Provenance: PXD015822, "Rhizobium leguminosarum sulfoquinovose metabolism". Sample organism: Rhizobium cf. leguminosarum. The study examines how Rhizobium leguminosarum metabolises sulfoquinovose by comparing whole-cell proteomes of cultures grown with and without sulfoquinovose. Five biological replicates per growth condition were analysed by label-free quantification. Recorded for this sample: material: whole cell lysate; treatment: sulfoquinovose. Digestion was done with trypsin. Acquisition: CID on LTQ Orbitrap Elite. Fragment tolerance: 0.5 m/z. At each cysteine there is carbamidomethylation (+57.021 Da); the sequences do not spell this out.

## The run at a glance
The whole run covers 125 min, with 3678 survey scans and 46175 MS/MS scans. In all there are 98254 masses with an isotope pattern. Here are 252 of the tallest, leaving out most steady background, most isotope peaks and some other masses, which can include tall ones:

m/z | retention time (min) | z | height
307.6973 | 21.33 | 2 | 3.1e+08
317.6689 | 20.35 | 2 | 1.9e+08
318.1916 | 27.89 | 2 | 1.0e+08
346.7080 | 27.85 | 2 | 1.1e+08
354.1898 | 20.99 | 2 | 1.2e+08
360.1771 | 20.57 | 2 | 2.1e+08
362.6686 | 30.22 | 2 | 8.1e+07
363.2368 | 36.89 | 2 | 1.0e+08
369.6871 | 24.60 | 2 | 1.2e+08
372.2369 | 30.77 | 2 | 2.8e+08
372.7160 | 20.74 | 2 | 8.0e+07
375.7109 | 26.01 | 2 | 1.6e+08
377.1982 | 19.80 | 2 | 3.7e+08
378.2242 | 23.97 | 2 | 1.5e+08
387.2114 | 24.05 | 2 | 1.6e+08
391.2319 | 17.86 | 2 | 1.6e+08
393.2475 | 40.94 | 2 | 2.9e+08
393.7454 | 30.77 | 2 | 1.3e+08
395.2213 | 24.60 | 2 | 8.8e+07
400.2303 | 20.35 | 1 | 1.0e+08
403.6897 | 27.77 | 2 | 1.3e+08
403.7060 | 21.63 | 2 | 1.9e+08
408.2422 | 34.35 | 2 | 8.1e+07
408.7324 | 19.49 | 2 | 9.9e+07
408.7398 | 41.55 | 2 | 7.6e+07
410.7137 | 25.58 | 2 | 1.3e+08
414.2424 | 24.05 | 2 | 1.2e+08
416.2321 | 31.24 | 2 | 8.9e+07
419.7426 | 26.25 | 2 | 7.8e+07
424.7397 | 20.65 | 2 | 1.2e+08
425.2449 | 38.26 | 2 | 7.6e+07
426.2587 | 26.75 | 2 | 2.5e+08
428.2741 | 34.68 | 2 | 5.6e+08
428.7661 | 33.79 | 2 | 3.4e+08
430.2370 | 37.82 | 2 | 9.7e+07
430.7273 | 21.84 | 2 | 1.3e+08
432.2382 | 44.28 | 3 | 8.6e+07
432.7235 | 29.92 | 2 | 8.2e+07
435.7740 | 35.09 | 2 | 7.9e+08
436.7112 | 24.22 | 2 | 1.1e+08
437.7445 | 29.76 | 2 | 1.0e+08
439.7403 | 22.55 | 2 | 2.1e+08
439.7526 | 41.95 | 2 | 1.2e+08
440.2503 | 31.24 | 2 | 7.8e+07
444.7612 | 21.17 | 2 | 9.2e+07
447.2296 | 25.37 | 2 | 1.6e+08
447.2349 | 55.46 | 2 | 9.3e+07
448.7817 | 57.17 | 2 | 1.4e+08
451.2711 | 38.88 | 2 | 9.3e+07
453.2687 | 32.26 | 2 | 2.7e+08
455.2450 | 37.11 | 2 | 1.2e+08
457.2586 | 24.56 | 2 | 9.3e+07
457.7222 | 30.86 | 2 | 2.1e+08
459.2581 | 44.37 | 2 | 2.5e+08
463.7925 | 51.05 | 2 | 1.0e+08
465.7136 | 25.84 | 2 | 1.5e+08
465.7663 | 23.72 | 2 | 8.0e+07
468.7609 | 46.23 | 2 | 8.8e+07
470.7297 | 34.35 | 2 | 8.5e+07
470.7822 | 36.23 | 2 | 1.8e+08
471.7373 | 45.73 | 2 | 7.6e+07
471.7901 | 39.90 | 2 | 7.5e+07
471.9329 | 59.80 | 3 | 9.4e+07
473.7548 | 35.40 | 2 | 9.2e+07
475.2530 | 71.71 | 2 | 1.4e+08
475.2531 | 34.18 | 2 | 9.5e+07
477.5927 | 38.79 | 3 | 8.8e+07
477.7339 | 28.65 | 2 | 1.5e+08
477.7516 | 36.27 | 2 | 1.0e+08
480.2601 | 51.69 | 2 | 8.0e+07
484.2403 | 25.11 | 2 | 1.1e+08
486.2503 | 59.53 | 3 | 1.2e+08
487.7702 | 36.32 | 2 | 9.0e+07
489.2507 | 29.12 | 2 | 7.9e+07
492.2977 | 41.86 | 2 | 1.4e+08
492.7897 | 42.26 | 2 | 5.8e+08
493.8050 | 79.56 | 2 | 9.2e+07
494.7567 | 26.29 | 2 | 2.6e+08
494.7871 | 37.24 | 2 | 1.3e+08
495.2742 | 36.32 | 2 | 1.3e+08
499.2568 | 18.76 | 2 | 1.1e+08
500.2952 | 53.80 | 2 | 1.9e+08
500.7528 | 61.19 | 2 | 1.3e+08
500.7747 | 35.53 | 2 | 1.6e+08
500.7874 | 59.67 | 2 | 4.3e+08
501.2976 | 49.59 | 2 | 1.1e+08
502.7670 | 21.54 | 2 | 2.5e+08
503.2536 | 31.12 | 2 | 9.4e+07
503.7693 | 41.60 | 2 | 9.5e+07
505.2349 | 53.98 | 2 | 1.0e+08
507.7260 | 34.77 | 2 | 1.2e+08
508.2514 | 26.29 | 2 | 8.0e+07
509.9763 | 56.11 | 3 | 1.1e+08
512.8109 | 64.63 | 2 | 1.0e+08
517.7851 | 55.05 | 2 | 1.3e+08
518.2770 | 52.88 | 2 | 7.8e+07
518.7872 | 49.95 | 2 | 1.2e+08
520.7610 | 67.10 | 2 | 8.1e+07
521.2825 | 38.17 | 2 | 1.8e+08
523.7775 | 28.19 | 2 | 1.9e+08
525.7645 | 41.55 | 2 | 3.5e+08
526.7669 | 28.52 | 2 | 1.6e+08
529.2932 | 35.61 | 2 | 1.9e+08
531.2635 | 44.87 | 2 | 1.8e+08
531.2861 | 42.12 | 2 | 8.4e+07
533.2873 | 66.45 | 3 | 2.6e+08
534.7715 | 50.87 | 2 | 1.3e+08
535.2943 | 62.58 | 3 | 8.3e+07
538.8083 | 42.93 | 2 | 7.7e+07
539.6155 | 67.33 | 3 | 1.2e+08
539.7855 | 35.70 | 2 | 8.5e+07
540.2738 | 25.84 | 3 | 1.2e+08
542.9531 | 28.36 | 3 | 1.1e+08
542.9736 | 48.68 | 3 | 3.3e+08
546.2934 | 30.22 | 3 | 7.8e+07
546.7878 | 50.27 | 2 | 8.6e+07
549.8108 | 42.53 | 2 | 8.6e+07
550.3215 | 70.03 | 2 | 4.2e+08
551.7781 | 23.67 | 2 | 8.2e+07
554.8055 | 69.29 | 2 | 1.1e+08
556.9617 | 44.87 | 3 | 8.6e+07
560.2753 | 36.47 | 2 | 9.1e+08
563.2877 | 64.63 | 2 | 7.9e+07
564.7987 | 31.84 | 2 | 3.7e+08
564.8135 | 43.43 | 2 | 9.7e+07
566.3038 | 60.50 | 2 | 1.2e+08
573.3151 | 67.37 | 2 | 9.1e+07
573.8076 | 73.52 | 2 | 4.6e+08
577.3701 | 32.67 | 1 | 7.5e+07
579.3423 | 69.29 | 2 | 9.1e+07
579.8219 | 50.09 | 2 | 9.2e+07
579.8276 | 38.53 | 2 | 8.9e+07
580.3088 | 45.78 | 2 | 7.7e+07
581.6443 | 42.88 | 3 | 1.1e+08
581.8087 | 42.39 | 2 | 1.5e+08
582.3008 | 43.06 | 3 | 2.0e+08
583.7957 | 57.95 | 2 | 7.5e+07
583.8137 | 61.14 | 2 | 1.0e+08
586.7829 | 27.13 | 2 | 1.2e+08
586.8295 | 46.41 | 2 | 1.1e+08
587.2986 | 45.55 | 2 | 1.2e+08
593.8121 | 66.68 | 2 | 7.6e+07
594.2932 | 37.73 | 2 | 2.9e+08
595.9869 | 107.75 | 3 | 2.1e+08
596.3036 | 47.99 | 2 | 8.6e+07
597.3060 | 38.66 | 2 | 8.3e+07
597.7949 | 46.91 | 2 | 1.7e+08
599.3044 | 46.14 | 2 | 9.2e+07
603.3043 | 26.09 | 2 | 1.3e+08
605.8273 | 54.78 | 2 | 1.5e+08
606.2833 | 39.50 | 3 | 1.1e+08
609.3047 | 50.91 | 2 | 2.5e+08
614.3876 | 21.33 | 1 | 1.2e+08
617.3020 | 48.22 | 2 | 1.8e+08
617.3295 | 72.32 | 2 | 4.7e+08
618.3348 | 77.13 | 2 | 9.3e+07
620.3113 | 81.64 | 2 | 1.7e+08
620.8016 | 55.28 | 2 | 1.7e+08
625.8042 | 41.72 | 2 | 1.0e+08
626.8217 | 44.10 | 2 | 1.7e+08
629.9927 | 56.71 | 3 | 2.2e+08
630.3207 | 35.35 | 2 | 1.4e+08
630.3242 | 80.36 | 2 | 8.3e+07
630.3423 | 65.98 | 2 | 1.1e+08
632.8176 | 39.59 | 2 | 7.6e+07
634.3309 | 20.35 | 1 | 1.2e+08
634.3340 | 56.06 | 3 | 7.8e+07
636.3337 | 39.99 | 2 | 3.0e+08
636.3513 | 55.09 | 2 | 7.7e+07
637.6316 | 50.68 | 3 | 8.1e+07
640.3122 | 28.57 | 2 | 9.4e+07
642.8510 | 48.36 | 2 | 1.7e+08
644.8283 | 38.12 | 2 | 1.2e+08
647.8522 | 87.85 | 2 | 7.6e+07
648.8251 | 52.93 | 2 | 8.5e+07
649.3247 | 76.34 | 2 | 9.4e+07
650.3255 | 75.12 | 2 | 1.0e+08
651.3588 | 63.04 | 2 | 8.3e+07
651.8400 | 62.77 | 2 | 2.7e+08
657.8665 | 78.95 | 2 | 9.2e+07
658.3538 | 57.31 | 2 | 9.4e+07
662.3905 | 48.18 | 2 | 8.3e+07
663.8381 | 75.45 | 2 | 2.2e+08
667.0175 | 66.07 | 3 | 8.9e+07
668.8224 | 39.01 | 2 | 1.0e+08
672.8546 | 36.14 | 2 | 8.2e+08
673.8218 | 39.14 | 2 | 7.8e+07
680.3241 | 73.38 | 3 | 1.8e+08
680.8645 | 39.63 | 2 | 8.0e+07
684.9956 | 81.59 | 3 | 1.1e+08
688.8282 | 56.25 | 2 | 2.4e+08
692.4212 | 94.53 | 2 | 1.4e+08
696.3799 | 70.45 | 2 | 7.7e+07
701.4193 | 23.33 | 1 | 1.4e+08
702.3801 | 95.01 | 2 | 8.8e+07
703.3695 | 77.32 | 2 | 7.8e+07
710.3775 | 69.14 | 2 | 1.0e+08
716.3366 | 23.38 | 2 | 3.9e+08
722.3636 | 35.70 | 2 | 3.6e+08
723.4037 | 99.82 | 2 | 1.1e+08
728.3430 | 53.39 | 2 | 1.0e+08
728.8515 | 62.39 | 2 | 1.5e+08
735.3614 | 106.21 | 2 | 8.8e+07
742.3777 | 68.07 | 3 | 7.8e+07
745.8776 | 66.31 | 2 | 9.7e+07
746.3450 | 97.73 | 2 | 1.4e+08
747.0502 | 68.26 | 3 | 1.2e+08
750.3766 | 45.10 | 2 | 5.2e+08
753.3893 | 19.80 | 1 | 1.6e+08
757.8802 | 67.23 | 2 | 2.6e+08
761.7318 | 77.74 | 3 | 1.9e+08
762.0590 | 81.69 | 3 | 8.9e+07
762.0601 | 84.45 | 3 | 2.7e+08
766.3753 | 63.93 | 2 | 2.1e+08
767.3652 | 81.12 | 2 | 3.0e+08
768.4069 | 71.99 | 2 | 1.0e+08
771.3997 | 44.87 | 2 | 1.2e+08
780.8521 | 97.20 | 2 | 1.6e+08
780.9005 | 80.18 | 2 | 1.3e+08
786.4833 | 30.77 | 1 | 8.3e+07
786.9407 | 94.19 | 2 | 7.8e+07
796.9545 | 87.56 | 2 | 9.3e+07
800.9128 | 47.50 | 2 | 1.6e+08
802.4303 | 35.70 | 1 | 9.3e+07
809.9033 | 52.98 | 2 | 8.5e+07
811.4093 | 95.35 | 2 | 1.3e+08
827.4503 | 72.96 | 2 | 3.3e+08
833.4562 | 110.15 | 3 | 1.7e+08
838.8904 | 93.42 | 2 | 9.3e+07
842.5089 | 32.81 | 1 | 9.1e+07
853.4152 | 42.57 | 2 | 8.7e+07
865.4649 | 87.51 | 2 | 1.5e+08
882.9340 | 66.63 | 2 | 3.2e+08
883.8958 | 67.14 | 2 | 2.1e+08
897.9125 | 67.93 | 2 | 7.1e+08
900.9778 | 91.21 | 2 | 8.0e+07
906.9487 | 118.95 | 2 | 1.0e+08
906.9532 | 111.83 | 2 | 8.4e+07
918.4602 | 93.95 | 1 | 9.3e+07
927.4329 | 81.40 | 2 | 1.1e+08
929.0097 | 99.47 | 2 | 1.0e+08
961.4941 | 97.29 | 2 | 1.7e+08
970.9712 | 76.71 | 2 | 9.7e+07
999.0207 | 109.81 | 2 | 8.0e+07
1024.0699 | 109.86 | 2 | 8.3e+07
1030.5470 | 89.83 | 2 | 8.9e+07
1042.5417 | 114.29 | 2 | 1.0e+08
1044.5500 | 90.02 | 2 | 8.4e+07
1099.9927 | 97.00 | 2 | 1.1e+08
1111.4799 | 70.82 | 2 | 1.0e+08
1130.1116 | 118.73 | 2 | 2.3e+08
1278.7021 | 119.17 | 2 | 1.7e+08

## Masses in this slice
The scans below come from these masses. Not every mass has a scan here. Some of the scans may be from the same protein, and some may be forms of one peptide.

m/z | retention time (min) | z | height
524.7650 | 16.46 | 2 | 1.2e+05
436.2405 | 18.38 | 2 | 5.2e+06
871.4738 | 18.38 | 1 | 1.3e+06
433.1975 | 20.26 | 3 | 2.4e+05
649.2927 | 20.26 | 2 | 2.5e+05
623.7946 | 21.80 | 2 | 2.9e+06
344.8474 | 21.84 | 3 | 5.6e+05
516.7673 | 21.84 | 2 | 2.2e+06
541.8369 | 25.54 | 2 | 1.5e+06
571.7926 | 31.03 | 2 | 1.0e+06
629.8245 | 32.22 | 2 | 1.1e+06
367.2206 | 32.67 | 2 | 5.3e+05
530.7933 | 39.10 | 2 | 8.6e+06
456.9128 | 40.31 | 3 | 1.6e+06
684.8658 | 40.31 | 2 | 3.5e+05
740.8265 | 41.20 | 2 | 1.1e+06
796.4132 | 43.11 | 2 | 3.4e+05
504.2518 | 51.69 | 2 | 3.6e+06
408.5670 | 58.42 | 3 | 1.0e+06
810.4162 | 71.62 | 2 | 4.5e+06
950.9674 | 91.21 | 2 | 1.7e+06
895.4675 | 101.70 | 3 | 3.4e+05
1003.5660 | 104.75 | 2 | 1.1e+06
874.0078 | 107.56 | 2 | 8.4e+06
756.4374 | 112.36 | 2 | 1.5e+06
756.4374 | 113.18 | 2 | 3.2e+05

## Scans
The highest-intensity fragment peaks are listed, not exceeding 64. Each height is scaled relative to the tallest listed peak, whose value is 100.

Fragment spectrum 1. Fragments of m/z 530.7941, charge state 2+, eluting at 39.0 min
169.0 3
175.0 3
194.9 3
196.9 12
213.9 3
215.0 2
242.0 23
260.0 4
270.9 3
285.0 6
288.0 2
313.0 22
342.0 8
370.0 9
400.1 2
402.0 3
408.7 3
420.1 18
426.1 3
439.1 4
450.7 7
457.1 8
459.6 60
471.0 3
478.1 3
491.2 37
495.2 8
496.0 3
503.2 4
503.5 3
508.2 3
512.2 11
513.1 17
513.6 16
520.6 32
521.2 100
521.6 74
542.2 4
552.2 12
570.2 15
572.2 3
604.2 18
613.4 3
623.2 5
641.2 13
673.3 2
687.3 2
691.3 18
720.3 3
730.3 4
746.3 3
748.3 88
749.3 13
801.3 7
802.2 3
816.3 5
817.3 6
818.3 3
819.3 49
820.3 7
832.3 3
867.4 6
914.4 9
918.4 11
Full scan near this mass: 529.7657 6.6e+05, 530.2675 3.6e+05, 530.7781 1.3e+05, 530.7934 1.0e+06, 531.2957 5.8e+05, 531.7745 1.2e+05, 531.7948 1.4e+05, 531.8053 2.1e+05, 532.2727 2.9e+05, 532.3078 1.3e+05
Peak annotations: {"260.0": "y2 +LK", "420.1": "y3 +C", "491.2": "y4 +A", "604.2": "y5 +L", "691.3": "y6 +S", "748.3": "y7 +G", "819.3": "y8 +A", "918.4": "y9 +V", "459.6": "y9++", "495.2": "y10++ +A", "242.0": "b3 +AAV", "313.0": "b4 +A", "370.0": "b5 +G", "457.1": "b6 +S", "570.2": "b7 +L", "641.2": "b8 +A", "914.4": "b10 +CL", "730.3": "y7-H2O", "439.1": "b6-H2O", "552.2": "b7-H2O", "623.2": "b8-H2O", "285.0": "a4", "542.2": "a7", "521.6": "precursor-H2O++", "749.3": "y7 iso1", "820.3": "y8 iso1"}
Best candidate: AAVAGSLACLK
Probability correct: 0.99
Also possible: none in contention

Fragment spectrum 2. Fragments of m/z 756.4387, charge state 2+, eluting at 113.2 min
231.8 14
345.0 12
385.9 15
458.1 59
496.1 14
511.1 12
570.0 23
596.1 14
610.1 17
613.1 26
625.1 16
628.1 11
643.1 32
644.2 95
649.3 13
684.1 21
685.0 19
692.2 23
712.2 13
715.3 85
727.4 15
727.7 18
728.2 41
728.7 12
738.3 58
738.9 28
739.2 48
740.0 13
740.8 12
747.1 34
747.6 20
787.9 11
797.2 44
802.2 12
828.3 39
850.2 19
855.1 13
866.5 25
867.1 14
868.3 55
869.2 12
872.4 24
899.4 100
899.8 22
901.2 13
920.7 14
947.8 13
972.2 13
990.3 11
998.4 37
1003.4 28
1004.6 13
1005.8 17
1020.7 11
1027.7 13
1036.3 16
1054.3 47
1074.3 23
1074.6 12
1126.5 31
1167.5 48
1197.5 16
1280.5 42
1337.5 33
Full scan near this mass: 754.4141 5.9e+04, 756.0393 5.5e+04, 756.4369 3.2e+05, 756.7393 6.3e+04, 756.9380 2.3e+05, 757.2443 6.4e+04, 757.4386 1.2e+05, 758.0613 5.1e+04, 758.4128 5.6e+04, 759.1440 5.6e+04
Peak annotations: {"345.0": "y3 +IGR", "458.1": "y4 +L", "644.2": "y5 +W", "715.3": "y6 +A", "828.3": "y7 +L", "899.4": "y8 +A", "998.4": "y9 +V", "1126.5": "y10 +Q", "1197.5": "y11 +A", "728.2": "y14++ +VSA", "385.9": "b5", "613.1": "b7 +QV", "684.1": "b8 +A", "797.2": "b9 +L", "868.3": "b10 +A", "1054.3": "b11 +W", "1167.5": "b12 +L", "1280.5": "b13 +I", "1337.5": "b14 +G", "496.1": "b6-H2O", "596.1": "b7-NH3", "850.2": "b10-H2O", "1036.3": "b11-H2O", "747.1": "precursor-H2O++", "869.2": "b10 iso1"}
Best candidate: GVSAAQVALAWLIGR
Probability correct: 0.99
Also possible: none in contention

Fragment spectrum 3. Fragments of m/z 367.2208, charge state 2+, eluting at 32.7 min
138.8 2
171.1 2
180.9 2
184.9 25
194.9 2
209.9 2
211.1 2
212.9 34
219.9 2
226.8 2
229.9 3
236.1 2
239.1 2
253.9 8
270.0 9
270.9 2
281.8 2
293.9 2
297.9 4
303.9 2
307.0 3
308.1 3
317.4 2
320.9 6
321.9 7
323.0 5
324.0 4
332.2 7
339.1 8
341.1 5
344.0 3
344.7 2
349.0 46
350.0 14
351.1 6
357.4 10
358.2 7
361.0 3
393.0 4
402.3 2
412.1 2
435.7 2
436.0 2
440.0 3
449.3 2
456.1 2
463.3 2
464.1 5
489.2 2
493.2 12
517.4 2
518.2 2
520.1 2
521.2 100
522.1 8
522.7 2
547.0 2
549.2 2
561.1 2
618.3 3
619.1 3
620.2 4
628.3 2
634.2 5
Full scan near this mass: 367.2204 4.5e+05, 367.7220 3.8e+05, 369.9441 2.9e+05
Peak annotations: {"321.9": "y2 +FR", "393.0": "y3 +A", "464.1": "y4 +A", "521.2": "y5 +G", "634.2": "y6 +L", "212.9": "b2 +VL", "270.0": "b3 +G", "341.1": "b4 +A", "412.1": "b5 +A", "184.9": "a2", "522.1": "y5 iso1"}
Best candidate: VLGAAFR
Probability correct: 0.65
Also possible: anything else, 0.35

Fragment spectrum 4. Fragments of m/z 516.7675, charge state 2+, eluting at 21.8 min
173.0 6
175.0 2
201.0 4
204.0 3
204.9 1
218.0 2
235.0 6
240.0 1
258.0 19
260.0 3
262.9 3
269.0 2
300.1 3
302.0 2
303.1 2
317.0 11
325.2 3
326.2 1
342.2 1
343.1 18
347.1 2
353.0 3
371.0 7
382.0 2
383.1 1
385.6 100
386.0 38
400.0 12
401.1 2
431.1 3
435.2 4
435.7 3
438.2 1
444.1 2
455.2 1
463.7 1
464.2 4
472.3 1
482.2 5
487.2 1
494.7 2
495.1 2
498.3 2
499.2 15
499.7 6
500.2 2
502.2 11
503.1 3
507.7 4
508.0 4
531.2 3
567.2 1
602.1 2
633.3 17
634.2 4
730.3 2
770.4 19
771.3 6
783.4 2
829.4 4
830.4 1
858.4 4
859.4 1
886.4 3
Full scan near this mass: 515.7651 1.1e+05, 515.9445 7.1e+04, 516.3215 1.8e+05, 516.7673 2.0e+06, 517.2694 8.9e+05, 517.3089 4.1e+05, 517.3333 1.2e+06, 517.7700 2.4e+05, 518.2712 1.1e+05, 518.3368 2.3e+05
Peak annotations: {"204.0": "y2 +GK", "303.1": "y3 +V", "502.2": "y6 +AGA", "633.3": "y7 +M", "317.0": "y7++", "770.4": "y8 +H", "385.6": "y8++", "400.0": "b3 +YVH", "531.2": "b4 +M", "602.1": "b5 +A", "730.3": "b7 +GA", "829.4": "b8 +V", "886.4": "b9 +G", "858.4": "a9", "507.7": "precursor-H2O++", "401.1": "b3 iso1", "634.2": "y7 iso1", "771.3": "y8 iso1", "830.4": "b8 iso1"}
Best candidate: YVHMAGAVGK
Probability correct: 0.99
Also possible: none in contention

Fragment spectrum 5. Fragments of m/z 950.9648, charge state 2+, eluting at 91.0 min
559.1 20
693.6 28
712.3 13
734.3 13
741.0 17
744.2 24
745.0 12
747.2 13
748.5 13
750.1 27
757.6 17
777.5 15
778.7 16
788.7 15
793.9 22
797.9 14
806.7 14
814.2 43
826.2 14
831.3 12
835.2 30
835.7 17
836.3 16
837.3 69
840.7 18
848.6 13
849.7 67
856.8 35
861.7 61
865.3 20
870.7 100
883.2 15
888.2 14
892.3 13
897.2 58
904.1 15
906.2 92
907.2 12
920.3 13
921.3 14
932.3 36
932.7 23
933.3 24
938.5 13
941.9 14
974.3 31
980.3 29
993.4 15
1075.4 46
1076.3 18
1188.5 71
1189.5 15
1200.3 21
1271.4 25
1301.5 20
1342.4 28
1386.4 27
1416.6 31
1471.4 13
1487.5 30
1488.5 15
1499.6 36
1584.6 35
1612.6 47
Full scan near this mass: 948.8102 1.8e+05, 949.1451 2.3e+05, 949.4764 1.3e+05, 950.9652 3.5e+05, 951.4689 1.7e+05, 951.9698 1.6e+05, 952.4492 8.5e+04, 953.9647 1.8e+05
Peak annotations: none made
Best candidate: no peptide assigned

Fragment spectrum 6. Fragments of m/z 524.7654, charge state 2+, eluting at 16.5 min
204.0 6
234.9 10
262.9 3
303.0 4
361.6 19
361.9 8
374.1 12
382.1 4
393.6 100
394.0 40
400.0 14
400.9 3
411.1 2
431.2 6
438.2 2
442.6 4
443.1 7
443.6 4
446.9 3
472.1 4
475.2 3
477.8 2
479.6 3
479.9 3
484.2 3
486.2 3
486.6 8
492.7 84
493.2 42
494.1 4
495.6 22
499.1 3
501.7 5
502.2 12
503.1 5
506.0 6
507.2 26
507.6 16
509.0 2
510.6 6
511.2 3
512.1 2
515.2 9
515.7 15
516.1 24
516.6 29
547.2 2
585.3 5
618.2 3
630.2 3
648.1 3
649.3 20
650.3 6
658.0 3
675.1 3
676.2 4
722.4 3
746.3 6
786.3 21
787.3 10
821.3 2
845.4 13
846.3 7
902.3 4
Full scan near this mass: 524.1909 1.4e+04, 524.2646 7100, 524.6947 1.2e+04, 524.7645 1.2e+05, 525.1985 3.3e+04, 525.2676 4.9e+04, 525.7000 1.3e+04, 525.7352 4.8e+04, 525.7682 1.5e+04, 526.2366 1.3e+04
Against scan 4, this peptide measures about 16.00 Da heavier. Shared peaks include that scan's b3, y2, y3 and y6. Moved by the same mass: scan 4's b4 to 547.2, b5 to 618.2, b7 to 746.3, b8 to 845.4, b9 to 902.3.
Peak annotations: {"204.0": "y2 +GK", "303.0": "y3 +V", "374.1": "y4 +A", "431.2": "y5 +G", "502.2": "y6 +A", "649.3": "y7 +M[Oxidation]", "786.3": "y8 +H", "393.6": "y8++", "262.9": "b2 +YV", "400.0": "b3 +H", "547.2": "b4 +M[Oxidation]", "618.2": "b5 +A", "675.1": "b6 +G", "746.3": "b7 +A", "845.4": "b8 +V", "902.3": "b9 +G", "382.1": "b3-H2O", "234.9": "a2", "515.7": "precursor-H2O++", "400.9": "b3 iso1", "650.3": "y7 iso1", "787.3": "y8 iso1", "846.3": "b8 iso1"}
Best candidate: YVHM[Oxidation]AGAVGK
Probability correct: 0.99
Also possible: none in contention

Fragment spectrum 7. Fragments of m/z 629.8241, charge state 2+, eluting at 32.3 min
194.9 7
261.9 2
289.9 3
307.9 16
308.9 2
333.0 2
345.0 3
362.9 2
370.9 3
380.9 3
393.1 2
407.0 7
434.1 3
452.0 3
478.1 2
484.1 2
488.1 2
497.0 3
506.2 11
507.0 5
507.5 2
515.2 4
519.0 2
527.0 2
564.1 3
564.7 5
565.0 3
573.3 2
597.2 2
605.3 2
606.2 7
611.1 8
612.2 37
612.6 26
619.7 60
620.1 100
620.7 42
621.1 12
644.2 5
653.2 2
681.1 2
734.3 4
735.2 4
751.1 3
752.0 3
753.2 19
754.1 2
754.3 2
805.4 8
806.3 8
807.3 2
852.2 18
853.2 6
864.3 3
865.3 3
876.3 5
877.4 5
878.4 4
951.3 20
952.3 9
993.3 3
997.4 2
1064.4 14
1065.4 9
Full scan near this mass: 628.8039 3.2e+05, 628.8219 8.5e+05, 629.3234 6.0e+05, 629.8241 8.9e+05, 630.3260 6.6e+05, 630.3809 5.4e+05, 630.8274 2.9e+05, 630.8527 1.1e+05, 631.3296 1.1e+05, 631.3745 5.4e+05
Peak annotations: {"261.9": "y2 +DK", "333.0": "y3 +A", "519.0": "y5 +GE", "606.2": "y6 +S", "753.2": "y7 +F", "852.2": "y8 +V", "951.3": "y9 +V", "1064.4": "y10 +L", "194.9": "b2 +GH", "307.9": "b3 +L", "407.0": "b4 +V", "506.2": "b5 +V", "653.2": "b6 +F", "997.4": "b10", "735.2": "y7-H2O", "289.9": "b3-H2O", "488.1": "b5-H2O", "754.1": "y7 iso1", "853.2": "y8 iso1", "952.3": "y9 iso1", "1065.4": "y10 iso1"}
Best candidate: GHLVVFSGEADK
Probability correct: 0.99
Also possible: none in contention

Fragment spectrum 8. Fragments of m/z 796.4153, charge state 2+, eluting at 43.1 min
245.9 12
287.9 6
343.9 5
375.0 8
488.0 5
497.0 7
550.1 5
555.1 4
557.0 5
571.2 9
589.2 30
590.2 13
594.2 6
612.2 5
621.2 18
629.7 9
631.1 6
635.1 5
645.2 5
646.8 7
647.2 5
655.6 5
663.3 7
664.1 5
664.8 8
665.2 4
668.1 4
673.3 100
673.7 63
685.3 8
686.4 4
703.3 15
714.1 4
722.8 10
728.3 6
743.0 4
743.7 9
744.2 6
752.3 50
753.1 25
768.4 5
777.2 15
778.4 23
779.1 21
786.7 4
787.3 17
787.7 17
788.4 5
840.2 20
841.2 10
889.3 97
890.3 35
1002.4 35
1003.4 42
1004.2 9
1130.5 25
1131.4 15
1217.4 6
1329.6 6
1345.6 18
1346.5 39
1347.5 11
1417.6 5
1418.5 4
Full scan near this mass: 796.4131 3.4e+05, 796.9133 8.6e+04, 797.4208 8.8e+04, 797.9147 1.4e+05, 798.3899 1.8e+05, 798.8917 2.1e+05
Peak annotations: {"245.9": "y2 +AR", "375.0": "y3 +E", "488.0": "y4 +L", "589.2": "y5 +T", "752.3": "y6 +Y", "889.3": "y7 +H", "1002.4": "y8 +I", "1130.5": "y9 +Q", "629.7": "y10++ +Q", "1345.6": "y11 +S", "673.3": "y11++", "722.8": "y12++ +V", "590.2": "b5", "703.3": "b6 +I", "840.2": "b7 +H", "1003.4": "b8 +Y", "1217.4": "b10 +TL", "1346.5": "b11 +E", "1417.6": "b12 +A", "571.2": "y5-H2O", "685.3": "b6-H2O", "1329.6": "b11-NH3", "787.3": "precursor-H2O++", "686.4": "b6-H2O iso1", "841.2": "b7 iso1", "890.3": "y7 iso1", "1004.2": "b8 iso1", "1131.4": "y9 iso1", "1347.5": "b11 iso1", "1418.5": "b12 iso1"}
Best candidate: FVSQQIHYTLEAR
Probability correct: 0.99
Also possible: none in contention

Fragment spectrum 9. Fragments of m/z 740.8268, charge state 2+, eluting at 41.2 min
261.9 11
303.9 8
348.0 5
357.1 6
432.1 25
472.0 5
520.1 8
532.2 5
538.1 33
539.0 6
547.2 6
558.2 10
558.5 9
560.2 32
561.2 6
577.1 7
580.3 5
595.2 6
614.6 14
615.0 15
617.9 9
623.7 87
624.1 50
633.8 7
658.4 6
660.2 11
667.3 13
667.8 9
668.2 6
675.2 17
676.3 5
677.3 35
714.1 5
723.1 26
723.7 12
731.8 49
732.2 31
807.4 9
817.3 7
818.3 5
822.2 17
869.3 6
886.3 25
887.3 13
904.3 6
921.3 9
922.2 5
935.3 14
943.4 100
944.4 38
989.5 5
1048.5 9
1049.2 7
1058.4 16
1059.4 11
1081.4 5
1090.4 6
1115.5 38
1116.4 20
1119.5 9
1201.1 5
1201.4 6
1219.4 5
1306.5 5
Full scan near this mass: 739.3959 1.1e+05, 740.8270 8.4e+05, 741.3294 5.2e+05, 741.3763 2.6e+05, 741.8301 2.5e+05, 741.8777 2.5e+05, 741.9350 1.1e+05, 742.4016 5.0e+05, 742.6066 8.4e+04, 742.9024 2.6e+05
Peak annotations: {"261.9": "y2 +SR", "432.1": "y4 +GL", "560.2": "y5 +Q", "675.2": "y6 +D", "886.3": "y8 +PN", "943.4": "y9 +G", "472.0": "y9++", "1058.4": "y10 +D", "1115.5": "y11 +G", "558.2": "y11++", "623.7": "y12++ +M", "667.3": "y13++ +S", "538.1": "b5", "595.2": "b6 +G", "921.3": "b9 +PND", "1219.4": "b12 +QGL", "1306.5": "b13 +S", "357.1": "y3-H2O", "869.3": "y8-NH3", "614.6": "y12-H2O++", "348.0": "b3-H2O", "520.1": "b5-H2O", "577.1": "b6-H2O", "904.3": "b9-NH3", "1201.4": "b12-H2O", "731.8": "precursor-H2O++", "539.0": "b5 iso1", "561.2": "y5 iso1", "676.3": "y6 iso1", "887.3": "y8 iso1", "922.2": "b9 iso1", "944.4": "y9 iso1", "1059.4": "y10 iso1", "1116.4": "y11 iso1"}
Best candidate: FSMGDGPNDQGLSR
Probability correct: 0.99
Also possible: none in contention

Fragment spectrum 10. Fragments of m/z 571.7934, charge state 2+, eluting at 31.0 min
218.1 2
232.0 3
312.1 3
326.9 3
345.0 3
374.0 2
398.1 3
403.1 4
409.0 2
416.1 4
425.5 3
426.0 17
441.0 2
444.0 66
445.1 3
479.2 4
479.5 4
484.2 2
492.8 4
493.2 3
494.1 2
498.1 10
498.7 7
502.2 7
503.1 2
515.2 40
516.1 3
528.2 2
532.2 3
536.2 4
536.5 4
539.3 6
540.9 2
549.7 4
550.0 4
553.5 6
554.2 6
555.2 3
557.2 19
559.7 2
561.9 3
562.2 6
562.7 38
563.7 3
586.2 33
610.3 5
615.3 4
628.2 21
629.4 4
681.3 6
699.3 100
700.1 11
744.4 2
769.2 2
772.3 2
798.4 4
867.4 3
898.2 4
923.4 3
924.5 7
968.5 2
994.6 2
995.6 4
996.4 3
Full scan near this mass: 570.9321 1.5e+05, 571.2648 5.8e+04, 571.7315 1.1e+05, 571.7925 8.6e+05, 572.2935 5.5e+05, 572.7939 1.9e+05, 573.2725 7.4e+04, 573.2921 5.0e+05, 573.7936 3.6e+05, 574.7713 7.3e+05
Peak annotations: {"232.0": "y2 +GR", "515.2": "y5 +APD", "586.2": "y6 +A", "699.3": "y7 +I", "798.4": "y8 +V", "345.0": "b4", "557.2": "b6 +VI", "628.2": "b7 +A", "498.1": "y5-NH3", "326.9": "b4-H2O", "610.3": "b7-H2O", "416.1": "a5", "426.0": "b5-H2O or y4-H2O", "444.0": "y4 or b5", "562.7": "precursor-H2O++", "516.1": "y5 iso1", "629.4": "b7 iso1", "700.1": "y7 iso1"}
Best candidate: GADTVIAAPDGR
Probability correct: 0.99
Also possible: none in contention

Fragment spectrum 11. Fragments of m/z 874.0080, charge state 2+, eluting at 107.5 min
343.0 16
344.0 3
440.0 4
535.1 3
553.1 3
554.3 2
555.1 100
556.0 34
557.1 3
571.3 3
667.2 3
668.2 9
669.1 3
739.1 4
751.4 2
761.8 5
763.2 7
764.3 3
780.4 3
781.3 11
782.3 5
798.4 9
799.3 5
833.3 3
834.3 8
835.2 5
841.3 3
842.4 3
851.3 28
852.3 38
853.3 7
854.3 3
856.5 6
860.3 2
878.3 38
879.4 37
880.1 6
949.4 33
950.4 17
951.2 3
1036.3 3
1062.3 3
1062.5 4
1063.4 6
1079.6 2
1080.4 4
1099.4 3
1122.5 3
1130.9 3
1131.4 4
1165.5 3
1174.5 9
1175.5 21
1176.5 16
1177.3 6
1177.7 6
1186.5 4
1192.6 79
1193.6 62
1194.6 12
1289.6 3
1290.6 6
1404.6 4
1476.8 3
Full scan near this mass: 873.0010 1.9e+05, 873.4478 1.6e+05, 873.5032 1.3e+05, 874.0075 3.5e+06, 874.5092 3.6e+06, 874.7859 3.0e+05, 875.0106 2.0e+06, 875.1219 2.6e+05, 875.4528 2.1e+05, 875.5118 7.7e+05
Peak annotations: {"343.0": "y3 +APR", "555.1": "y5 +PD", "781.3": "y7 +LI", "878.3": "y8 +P", "949.4": "y9 +A", "1176.5": "y11 +NL", "571.3": "b6", "798.4": "b8 +NL", "1079.6": "b11 +APL", "1192.6": "b12 +I", "1404.6": "b14 +PD", "763.2": "y7-H2O", "860.3": "y8-H2O", "553.1": "b6-H2O", "667.2": "b7-H2O", "780.4": "b8-H2O", "851.3": "b9-H2O", "852.3": "b9-NH3", "1174.5": "b12-H2O", "1175.5": "b12-NH3", "841.3": "a9", "668.2": "y6 or b7-NH3", "556.0": "y5 iso1", "782.3": "y7 iso1", "799.3": "b8 iso1", "853.3": "b9-NH3 iso1", "950.4": "y9 iso1", "1177.3": "y11 iso1", "1193.6": "b12 iso1"}
Best candidate: GVTSILNLAPLIPDAPR
Probability correct: 0.99
Also possible: none in contention

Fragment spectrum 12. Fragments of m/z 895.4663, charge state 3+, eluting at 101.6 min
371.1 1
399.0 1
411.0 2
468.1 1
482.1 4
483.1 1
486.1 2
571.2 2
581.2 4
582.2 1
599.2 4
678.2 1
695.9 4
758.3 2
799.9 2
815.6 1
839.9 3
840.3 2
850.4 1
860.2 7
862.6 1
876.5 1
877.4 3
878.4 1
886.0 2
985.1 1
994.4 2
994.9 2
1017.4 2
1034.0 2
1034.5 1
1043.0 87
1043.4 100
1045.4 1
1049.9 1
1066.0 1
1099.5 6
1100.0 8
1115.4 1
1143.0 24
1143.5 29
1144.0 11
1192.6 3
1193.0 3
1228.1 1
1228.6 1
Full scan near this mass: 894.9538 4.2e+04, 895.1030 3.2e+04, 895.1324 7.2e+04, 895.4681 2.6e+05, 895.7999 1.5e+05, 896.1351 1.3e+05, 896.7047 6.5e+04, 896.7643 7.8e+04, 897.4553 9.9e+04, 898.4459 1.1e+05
Peak annotations: {"839.9": "y13++", "994.9": "y16++ +PVI", "1043.4": "y17++ +P", "695.9": "y17+++", "1100.0": "y18++ +L", "1143.5": "y19++ +S", "1192.6": "y20++ +V", "599.2": "b6", "581.2": "b6-H2O", "582.2": "b6-H2O iso1"}
Best candidate: LDAVSLPPVIYPYWHQLNTVSDR selected as M+1
Probability correct: 0.90
Also possible: none in contention

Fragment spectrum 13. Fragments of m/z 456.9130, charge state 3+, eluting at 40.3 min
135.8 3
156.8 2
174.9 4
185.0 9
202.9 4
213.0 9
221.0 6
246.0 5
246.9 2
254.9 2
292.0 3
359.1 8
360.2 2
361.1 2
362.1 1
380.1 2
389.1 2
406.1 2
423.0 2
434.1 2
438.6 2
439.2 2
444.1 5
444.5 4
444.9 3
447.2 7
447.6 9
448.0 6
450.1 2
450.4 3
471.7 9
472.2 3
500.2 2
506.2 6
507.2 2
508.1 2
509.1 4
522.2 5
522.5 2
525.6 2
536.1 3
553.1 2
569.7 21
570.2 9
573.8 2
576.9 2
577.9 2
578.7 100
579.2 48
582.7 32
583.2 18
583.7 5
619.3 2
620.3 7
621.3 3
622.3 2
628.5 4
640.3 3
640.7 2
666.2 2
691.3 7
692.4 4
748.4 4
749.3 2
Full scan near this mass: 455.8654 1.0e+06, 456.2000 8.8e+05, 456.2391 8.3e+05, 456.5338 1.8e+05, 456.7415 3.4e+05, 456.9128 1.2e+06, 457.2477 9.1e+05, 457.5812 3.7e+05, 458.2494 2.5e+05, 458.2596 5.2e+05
Peak annotations: {"174.9": "y1 +R", "246.0": "y2 +A", "579.2": "y5 +GEF", "471.7": "y8++ +PHE", "578.7": "y10++ +LT", "213.0": "b2 +LV", "569.7": "y10-H2O++", "506.2": "b5-H2O", "185.0": "a2", "507.2": "b5-H2O iso1"}
Best candidate: LVLTPHEGEFAR
Probability correct: 0.98
Also possible: none in contention

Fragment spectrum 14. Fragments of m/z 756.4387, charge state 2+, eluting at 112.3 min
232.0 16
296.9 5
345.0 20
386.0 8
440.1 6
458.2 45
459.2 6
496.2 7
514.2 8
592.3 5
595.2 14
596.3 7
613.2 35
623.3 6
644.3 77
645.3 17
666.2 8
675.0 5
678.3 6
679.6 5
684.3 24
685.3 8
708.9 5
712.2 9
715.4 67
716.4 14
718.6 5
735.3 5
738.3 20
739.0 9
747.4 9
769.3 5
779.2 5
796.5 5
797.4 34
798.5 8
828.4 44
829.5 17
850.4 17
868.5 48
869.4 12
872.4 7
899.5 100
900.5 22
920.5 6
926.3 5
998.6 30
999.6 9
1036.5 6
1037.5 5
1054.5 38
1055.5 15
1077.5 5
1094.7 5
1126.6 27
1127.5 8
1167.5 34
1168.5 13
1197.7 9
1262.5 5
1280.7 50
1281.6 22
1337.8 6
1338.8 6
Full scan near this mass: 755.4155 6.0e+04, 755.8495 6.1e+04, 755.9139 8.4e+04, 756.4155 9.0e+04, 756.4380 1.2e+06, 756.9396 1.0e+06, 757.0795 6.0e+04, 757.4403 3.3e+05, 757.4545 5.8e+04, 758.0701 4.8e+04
The same precursor as scan 2. Shared peaks include that scan's y4, y5, y6, y7, y8, y9, y10 and y11.
Peak annotations: {"232.0": "y2 +GR", "345.0": "y3 +I", "458.2": "y4 +L", "644.3": "y5 +W", "715.4": "y6 +A", "828.4": "y7 +L", "899.5": "y8 +A", "998.6": "y9 +V", "1126.6": "y10 +Q", "1197.7": "y11 +A", "678.3": "y13++ +SA", "386.0": "b5", "514.2": "b6 +Q", "613.2": "b7 +V", "684.3": "b8 +A", "797.4": "b9 +L", "868.5": "b10 +A", "1054.5": "b11 +W", "1167.5": "b12 +L", "1280.7": "b13 +I", "496.2": "b6-H2O", "595.2": "b7-H2O", "666.2": "b8-H2O", "850.4": "b10-H2O", "1036.5": "b11-H2O", "747.4": "precursor-H2O++", "459.2": "y4 iso1", "645.3": "y5 iso1", "685.3": "b8 iso1", "716.4": "y6 iso1", "798.5": "b9 iso1", "829.5": "y7 iso1", "869.4": "b10 iso1", "900.5": "y8 iso1", "999.6": "y9 iso1", "1055.5": "b11 iso1", "1127.5": "y10 iso1", "1168.5": "b12 iso1", "1281.6": "b13 iso1"}
Best candidate: GVSAAQVALAWLIGR
Probability correct: 0.99
Also possible: none in contention

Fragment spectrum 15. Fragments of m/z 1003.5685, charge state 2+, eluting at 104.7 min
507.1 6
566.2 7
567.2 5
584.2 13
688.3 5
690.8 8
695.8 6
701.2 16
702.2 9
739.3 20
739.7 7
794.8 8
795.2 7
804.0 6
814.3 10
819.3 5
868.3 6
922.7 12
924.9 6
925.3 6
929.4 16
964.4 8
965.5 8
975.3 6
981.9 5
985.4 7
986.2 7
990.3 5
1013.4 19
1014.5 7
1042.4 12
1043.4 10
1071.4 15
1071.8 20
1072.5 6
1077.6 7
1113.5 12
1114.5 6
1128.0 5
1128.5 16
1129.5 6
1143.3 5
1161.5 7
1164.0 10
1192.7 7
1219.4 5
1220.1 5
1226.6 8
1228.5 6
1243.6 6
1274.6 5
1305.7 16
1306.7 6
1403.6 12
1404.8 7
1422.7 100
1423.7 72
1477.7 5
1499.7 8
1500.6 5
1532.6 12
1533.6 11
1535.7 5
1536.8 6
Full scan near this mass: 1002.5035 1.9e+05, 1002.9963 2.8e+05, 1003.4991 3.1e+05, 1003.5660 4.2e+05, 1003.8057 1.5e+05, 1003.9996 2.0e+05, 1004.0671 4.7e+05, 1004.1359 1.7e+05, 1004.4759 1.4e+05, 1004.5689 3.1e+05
Peak annotations: {"701.2": "y7", "814.3": "y8 +L", "929.4": "y9 +D", "1042.4": "y10 +I", "1113.5": "y11 +A", "1226.6": "y12 +L", "1422.7": "y14 +PV", "1535.7": "y15 +I", "804.0": "y16++ +A", "584.2": "b6", "964.4": "b10", "1077.6": "b11 +I", "1192.7": "b12 +D", "1305.7": "b13 +L", "566.2": "b6-H2O", "702.2": "y7 iso1", "1043.4": "y10 iso1", "1114.5": "y11 iso1", "1306.7": "b13 iso1", "1423.7": "y14 iso1", "1536.8": "y15 iso1"}
Best candidate: VTQAAIPVLAIDLPSGLDGR
Probability correct: 0.90
Also possible: none in contention

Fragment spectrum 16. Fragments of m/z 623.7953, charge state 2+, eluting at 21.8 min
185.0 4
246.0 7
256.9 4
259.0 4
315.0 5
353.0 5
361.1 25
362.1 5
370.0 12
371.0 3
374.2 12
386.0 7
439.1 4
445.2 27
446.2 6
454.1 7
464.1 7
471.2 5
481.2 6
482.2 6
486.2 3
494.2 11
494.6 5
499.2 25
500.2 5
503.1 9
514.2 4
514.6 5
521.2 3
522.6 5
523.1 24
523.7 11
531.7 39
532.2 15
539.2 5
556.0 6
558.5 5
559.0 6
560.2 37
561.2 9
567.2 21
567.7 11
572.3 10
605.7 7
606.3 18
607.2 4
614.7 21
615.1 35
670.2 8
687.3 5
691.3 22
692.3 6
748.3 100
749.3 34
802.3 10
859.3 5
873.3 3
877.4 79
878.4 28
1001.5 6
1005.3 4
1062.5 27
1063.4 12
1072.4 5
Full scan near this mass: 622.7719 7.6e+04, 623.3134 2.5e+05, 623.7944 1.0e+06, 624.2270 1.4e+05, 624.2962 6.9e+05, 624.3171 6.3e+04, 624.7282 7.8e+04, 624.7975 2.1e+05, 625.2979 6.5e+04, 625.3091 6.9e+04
Peak annotations: {"246.0": "y2 +AR", "374.2": "y3 +Q", "445.2": "y4 +A", "560.2": "y5 +D", "691.3": "y6 +M", "748.3": "y7 +G", "877.4": "y8 +E", "439.1": "y8++", "1005.3": "y9 +Q", "503.1": "y9++", "1062.5": "y10 +G", "531.7": "y10++", "567.2": "y11++ +A", "185.0": "b2 +LA", "370.0": "b4 +GQ", "499.2": "b5 +E", "687.3": "b7 +GM", "802.3": "b8 +D", "873.3": "b9 +A", "1001.5": "b10 +Q", "1072.4": "b11 +A", "859.3": "y8-H2O", "494.2": "y9-H2O++", "353.0": "b4-NH3", "481.2": "b5-H2O", "539.2": "b6-NH3", "670.2": "b7-NH3", "471.2": "a5", "615.1": "precursor-H2O++", "371.0": "b4 iso1", "446.2": "y4 iso1", "500.2": "b5 iso1", "561.2": "y5 iso1", "692.3": "y6 iso1", "749.3": "y7 iso1", "878.4": "y8 iso1", "1063.4": "y10 iso1"}
Best candidate: LAGQEGMDAQAR
Probability correct: 0.99
Also possible: none in contention

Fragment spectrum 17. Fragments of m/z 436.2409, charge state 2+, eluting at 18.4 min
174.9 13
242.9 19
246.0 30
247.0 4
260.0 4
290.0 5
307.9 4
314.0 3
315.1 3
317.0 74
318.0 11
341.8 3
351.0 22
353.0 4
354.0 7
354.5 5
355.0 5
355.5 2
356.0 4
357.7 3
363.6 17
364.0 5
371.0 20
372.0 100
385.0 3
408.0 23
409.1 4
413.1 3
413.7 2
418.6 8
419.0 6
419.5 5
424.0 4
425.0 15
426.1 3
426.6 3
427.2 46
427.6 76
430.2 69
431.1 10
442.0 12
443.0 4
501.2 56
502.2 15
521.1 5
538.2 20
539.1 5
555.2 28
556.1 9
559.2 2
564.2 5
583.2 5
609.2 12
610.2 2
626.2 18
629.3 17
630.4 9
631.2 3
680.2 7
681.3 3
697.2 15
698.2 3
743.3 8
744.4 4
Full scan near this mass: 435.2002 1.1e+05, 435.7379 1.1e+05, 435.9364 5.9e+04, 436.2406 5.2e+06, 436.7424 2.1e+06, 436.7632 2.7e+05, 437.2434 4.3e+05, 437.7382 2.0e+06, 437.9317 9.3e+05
Peak annotations: {"174.9": "y1 +R", "246.0": "y2 +A", "317.0": "y3 +A", "430.2": "y4 +L", "501.2": "y5 +A", "629.3": "y6 +Q", "743.3": "y7 +N", "372.0": "y7++", "242.9": "b3 +GAN", "371.0": "b4 +Q", "442.0": "b5 +A", "555.2": "b6 +L", "626.2": "b7 +A", "697.2": "b8 +A", "413.1": "y4-NH3", "353.0": "b4-H2O", "354.0": "b4-NH3", "424.0": "b5-H2O", "425.0": "b5-NH3", "538.2": "b6-NH3", "609.2": "b7-NH3", "680.2": "b8-NH3", "427.2": "precursor-H2O++", "426.1": "b5-NH3 iso1", "431.1": "y4 iso1", "443.0": "b5 iso1", "502.2": "y5 iso1", "539.1": "b6-NH3 iso1", "556.1": "b6 iso1", "610.2": "b7-NH3 iso1", "630.4": "y6 iso1", "681.3": "b8-NH3 iso1", "698.2": "b8 iso1", "744.4": "y7 iso1"}
Best candidate: GANQALAAR
Probability correct: 0.99
Also possible: none in contention

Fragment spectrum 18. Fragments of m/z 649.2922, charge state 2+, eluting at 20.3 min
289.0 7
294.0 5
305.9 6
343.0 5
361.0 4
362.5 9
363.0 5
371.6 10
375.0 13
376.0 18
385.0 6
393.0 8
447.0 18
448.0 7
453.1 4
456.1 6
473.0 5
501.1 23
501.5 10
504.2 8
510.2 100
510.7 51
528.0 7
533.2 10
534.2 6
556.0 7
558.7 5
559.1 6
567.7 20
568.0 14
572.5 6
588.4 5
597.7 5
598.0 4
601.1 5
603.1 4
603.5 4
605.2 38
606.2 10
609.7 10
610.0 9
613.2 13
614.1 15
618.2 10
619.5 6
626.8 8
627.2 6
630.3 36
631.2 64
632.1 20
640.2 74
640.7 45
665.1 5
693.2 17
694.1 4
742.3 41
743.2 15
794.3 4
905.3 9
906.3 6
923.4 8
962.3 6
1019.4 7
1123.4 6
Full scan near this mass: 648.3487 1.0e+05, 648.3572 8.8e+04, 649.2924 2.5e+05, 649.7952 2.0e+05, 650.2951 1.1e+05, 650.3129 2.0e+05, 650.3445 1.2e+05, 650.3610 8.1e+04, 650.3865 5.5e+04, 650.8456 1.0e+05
Peak annotations: {"504.2": "y4", "605.2": "y5 +T", "742.3": "y6 +H", "371.6": "y6++", "962.3": "y8 +GY", "1019.4": "y9 +G", "510.2": "y9++", "567.7": "y10++ +D", "393.0": "b4", "556.0": "b5 +Y", "693.2": "b6 +H", "794.3": "b7 +T", "923.4": "b8 +E", "1123.4": "b10 +TV", "375.0": "b4-H2O or y3", "905.3": "y7 or b8-H2O", "640.2": "precursor-H2O++", "606.2": "y5 iso1", "694.1": "b6 iso1", "743.2": "y6 iso1"}
Best candidate: YDGGYHTETVR
Probability correct: 0.99
Also possible: none in contention

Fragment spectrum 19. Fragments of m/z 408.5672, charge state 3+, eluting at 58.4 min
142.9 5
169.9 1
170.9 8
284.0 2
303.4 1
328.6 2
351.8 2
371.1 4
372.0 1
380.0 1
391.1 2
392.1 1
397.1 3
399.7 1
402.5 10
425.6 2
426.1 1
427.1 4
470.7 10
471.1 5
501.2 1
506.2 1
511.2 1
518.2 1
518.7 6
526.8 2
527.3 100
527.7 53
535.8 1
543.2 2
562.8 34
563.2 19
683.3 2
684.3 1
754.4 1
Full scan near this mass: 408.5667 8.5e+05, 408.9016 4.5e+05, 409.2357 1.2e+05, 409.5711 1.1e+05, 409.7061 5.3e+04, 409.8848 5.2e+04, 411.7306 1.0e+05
Peak annotations: {"371.1": "y3 +PVR", "543.2": "y5 +GD", "397.1": "y7++ +HL", "470.7": "y8++ +F", "527.3": "y9++ +L", "562.8": "y10++ +A", "170.9": "b2 +VA", "427.1": "b8++", "402.5": "precursor-H2O+++", "372.0": "y3 iso1"}
Best candidate: VALFHLGDPVR
Probability correct: 0.99
Also possible: none in contention

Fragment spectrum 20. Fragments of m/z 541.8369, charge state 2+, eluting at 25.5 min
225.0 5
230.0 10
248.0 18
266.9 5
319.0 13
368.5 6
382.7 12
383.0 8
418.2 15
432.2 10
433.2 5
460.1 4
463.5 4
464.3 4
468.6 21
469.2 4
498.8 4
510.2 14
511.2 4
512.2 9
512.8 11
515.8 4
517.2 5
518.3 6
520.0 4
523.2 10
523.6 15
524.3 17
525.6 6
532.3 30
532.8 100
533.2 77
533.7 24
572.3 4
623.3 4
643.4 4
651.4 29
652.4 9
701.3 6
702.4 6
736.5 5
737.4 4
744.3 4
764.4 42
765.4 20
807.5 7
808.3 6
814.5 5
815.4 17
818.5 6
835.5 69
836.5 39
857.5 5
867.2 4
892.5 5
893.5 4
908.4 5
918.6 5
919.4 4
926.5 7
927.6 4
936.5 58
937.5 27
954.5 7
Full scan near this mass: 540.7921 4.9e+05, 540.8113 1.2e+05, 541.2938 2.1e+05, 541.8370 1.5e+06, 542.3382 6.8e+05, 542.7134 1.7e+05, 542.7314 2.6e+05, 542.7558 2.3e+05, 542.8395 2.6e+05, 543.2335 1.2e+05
Peak annotations: {"248.0": "y2 +TK", "319.0": "y3 +A", "432.2": "y4 +L", "701.3": "y7 +GVL", "926.5": "y9 +PQ", "651.4": "b6", "764.4": "b7 +L", "835.5": "b8 +A", "418.2": "b8++", "936.5": "b9 +T", "230.0": "y2-H2O", "818.5": "b8-NH3", "918.6": "b9-H2O", "510.2": "a5", "532.8": "precursor-H2O++", "652.4": "b6 iso1", "765.4": "b7 iso1", "836.5": "b8 iso1", "927.6": "y9 iso1", "937.5": "b9 iso1"}
Best candidate: RPQGVLLATK
Probability correct: 0.99
Also possible: none in contention

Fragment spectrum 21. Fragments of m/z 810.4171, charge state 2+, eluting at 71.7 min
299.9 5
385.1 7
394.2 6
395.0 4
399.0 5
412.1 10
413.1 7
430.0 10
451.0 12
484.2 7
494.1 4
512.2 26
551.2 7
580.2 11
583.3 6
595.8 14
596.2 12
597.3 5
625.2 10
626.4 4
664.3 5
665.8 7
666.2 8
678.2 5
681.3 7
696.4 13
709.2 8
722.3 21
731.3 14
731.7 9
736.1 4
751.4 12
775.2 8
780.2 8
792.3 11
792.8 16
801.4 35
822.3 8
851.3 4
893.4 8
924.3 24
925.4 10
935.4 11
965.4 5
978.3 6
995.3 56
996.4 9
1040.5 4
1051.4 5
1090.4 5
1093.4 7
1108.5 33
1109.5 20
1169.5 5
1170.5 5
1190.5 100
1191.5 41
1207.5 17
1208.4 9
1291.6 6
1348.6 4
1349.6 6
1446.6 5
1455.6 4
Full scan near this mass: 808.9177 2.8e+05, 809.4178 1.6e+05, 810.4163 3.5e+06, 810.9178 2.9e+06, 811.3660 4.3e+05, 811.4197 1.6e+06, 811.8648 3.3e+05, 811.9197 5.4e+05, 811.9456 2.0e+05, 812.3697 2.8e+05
Peak annotations: {"451.0": "y3 +FER", "580.2": "y4 +E", "681.3": "y5 +T", "924.3": "y7 +NE", "995.3": "y8 +A", "1108.5": "y9 +I", "1207.5": "y10 +V", "299.9": "b3 +LAD", "512.2": "b5 +IV", "625.2": "b6 +I", "696.4": "b7 +A", "1040.5": "b10 +NET", "1169.5": "b11 +E", "664.3": "y5-NH3", "978.3": "y8-NH3", "1090.4": "y9-H2O", "1190.5": "y10-NH3", "709.2": "y12-H2O++", "494.1": "b5-H2O", "678.2": "b7-H2O", "385.1": "a4", "484.2": "a5", "792.3": "y6-H2O or b8-H2O", "801.4": "precursor-H2O++", "626.4": "b6 iso1", "925.4": "y7 iso1", "996.4": "y8 iso1", "1109.5": "y9 iso1", "1191.5": "y10-NH3 iso1", "1208.4": "y10 iso1"}
Best candidate: LADIVIANETEFER
Probability correct: 0.99
Also possible: none in contention

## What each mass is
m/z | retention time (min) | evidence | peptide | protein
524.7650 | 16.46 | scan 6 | YVHM[Oxidation]AGAVGK | Ribokinase (A0ACD5F553)
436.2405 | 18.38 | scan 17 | GANQALAAR | Ribokinase (A0ACD5F553)
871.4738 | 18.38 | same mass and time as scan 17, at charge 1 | GANQALAAR | Ribokinase (A0ACD5F553)
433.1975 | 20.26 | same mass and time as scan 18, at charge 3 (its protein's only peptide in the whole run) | YDGGYHTETVR | Integral membrane protein (A0A6P0B679) (rests on one peptide)
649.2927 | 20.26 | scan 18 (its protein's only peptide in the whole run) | YDGGYHTETVR | Integral membrane protein (A0A6P0B679) (rests on one peptide)
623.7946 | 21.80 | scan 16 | LAGQEGMDAQAR | Ribokinase (A0ACD5F553)
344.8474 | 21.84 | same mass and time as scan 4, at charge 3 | YVHMAGAVGK | Ribokinase (A0ACD5F553)
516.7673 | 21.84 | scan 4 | YVHMAGAVGK | Ribokinase (A0ACD5F553)
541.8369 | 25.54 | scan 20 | RPQGVLLATK | Aldo/keto reductase (A0A154I7V1)
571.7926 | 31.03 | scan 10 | GADTVIAAPDGR | nnrD
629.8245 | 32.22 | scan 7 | GHLVVFSGEADK | nnrD
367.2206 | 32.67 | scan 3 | VLGAAFR (uncertain) | nnrD, if the peptide is right
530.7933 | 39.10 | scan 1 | AAVAGSLACLK | Ribokinase (A0ACD5F553)
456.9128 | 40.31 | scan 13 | LVLTPHEGEFAR | nnrD
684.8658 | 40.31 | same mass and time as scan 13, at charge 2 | LVLTPHEGEFAR | nnrD
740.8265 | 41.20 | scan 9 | FSMGDGPNDQGLSR | Aldo/keto reductase (A0A154I7V1)
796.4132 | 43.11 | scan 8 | FVSQQIHYTLEAR | Aldo/keto reductase (A0A154I7V1)
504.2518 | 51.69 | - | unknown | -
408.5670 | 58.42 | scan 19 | VALFHLGDPVR | nnrD
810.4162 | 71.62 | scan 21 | LADIVIANETEFER | Ribokinase (A0ACD5F553)
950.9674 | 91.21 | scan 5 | unknown | -
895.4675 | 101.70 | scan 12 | LDAVSLPPVIYPYWHQLNTVSDR selected as M+1 | Aldo/keto reductase (A0A154I7V1)
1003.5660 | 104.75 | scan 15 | VTQAAIPVLAIDLPSGLDGR | nnrD
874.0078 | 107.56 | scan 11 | GVTSILNLAPLIPDAPR | Ribokinase (A0ACD5F553)
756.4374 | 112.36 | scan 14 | GVSAAQVALAWLIGR | Aldo/keto reductase (A0A154I7V1)
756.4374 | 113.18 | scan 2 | GVSAAQVALAWLIGR | Aldo/keto reductase (A0A154I7V1)

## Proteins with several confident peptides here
- Scans 1, 4, 6, 11, 16, 17 and 21: 6 peptides of Ribokinase (A4A59_000295, A0ACD5F553, Rhizobium leguminosarum). These scans cover residues 39-47, 52-61, 154-170, 174-199 and 272-282 of its 299 residues.
- Scans 2, 8, 9, 12, 14 and 20: 5 peptides of Aldo/keto reductase (A4A59_06245, A0A154I7V1, Rhizobium leguminosarum). These scans cover residues 78-87, 90-103, 180-192, 266-280 and 315-337 of its 352 residues.
- Scans 7, 10, 13, 15 and 19: 5 peptides of Bifunctional NAD(P)H-hydrate repair enzyme (nnrD, A0A7Y2R903, Rhizobium laguerreae). These scans cover residues 81-91, 145-164, 245-256, 368-379 and 411-422 of its 490 residues. Scan 3 may belong here too.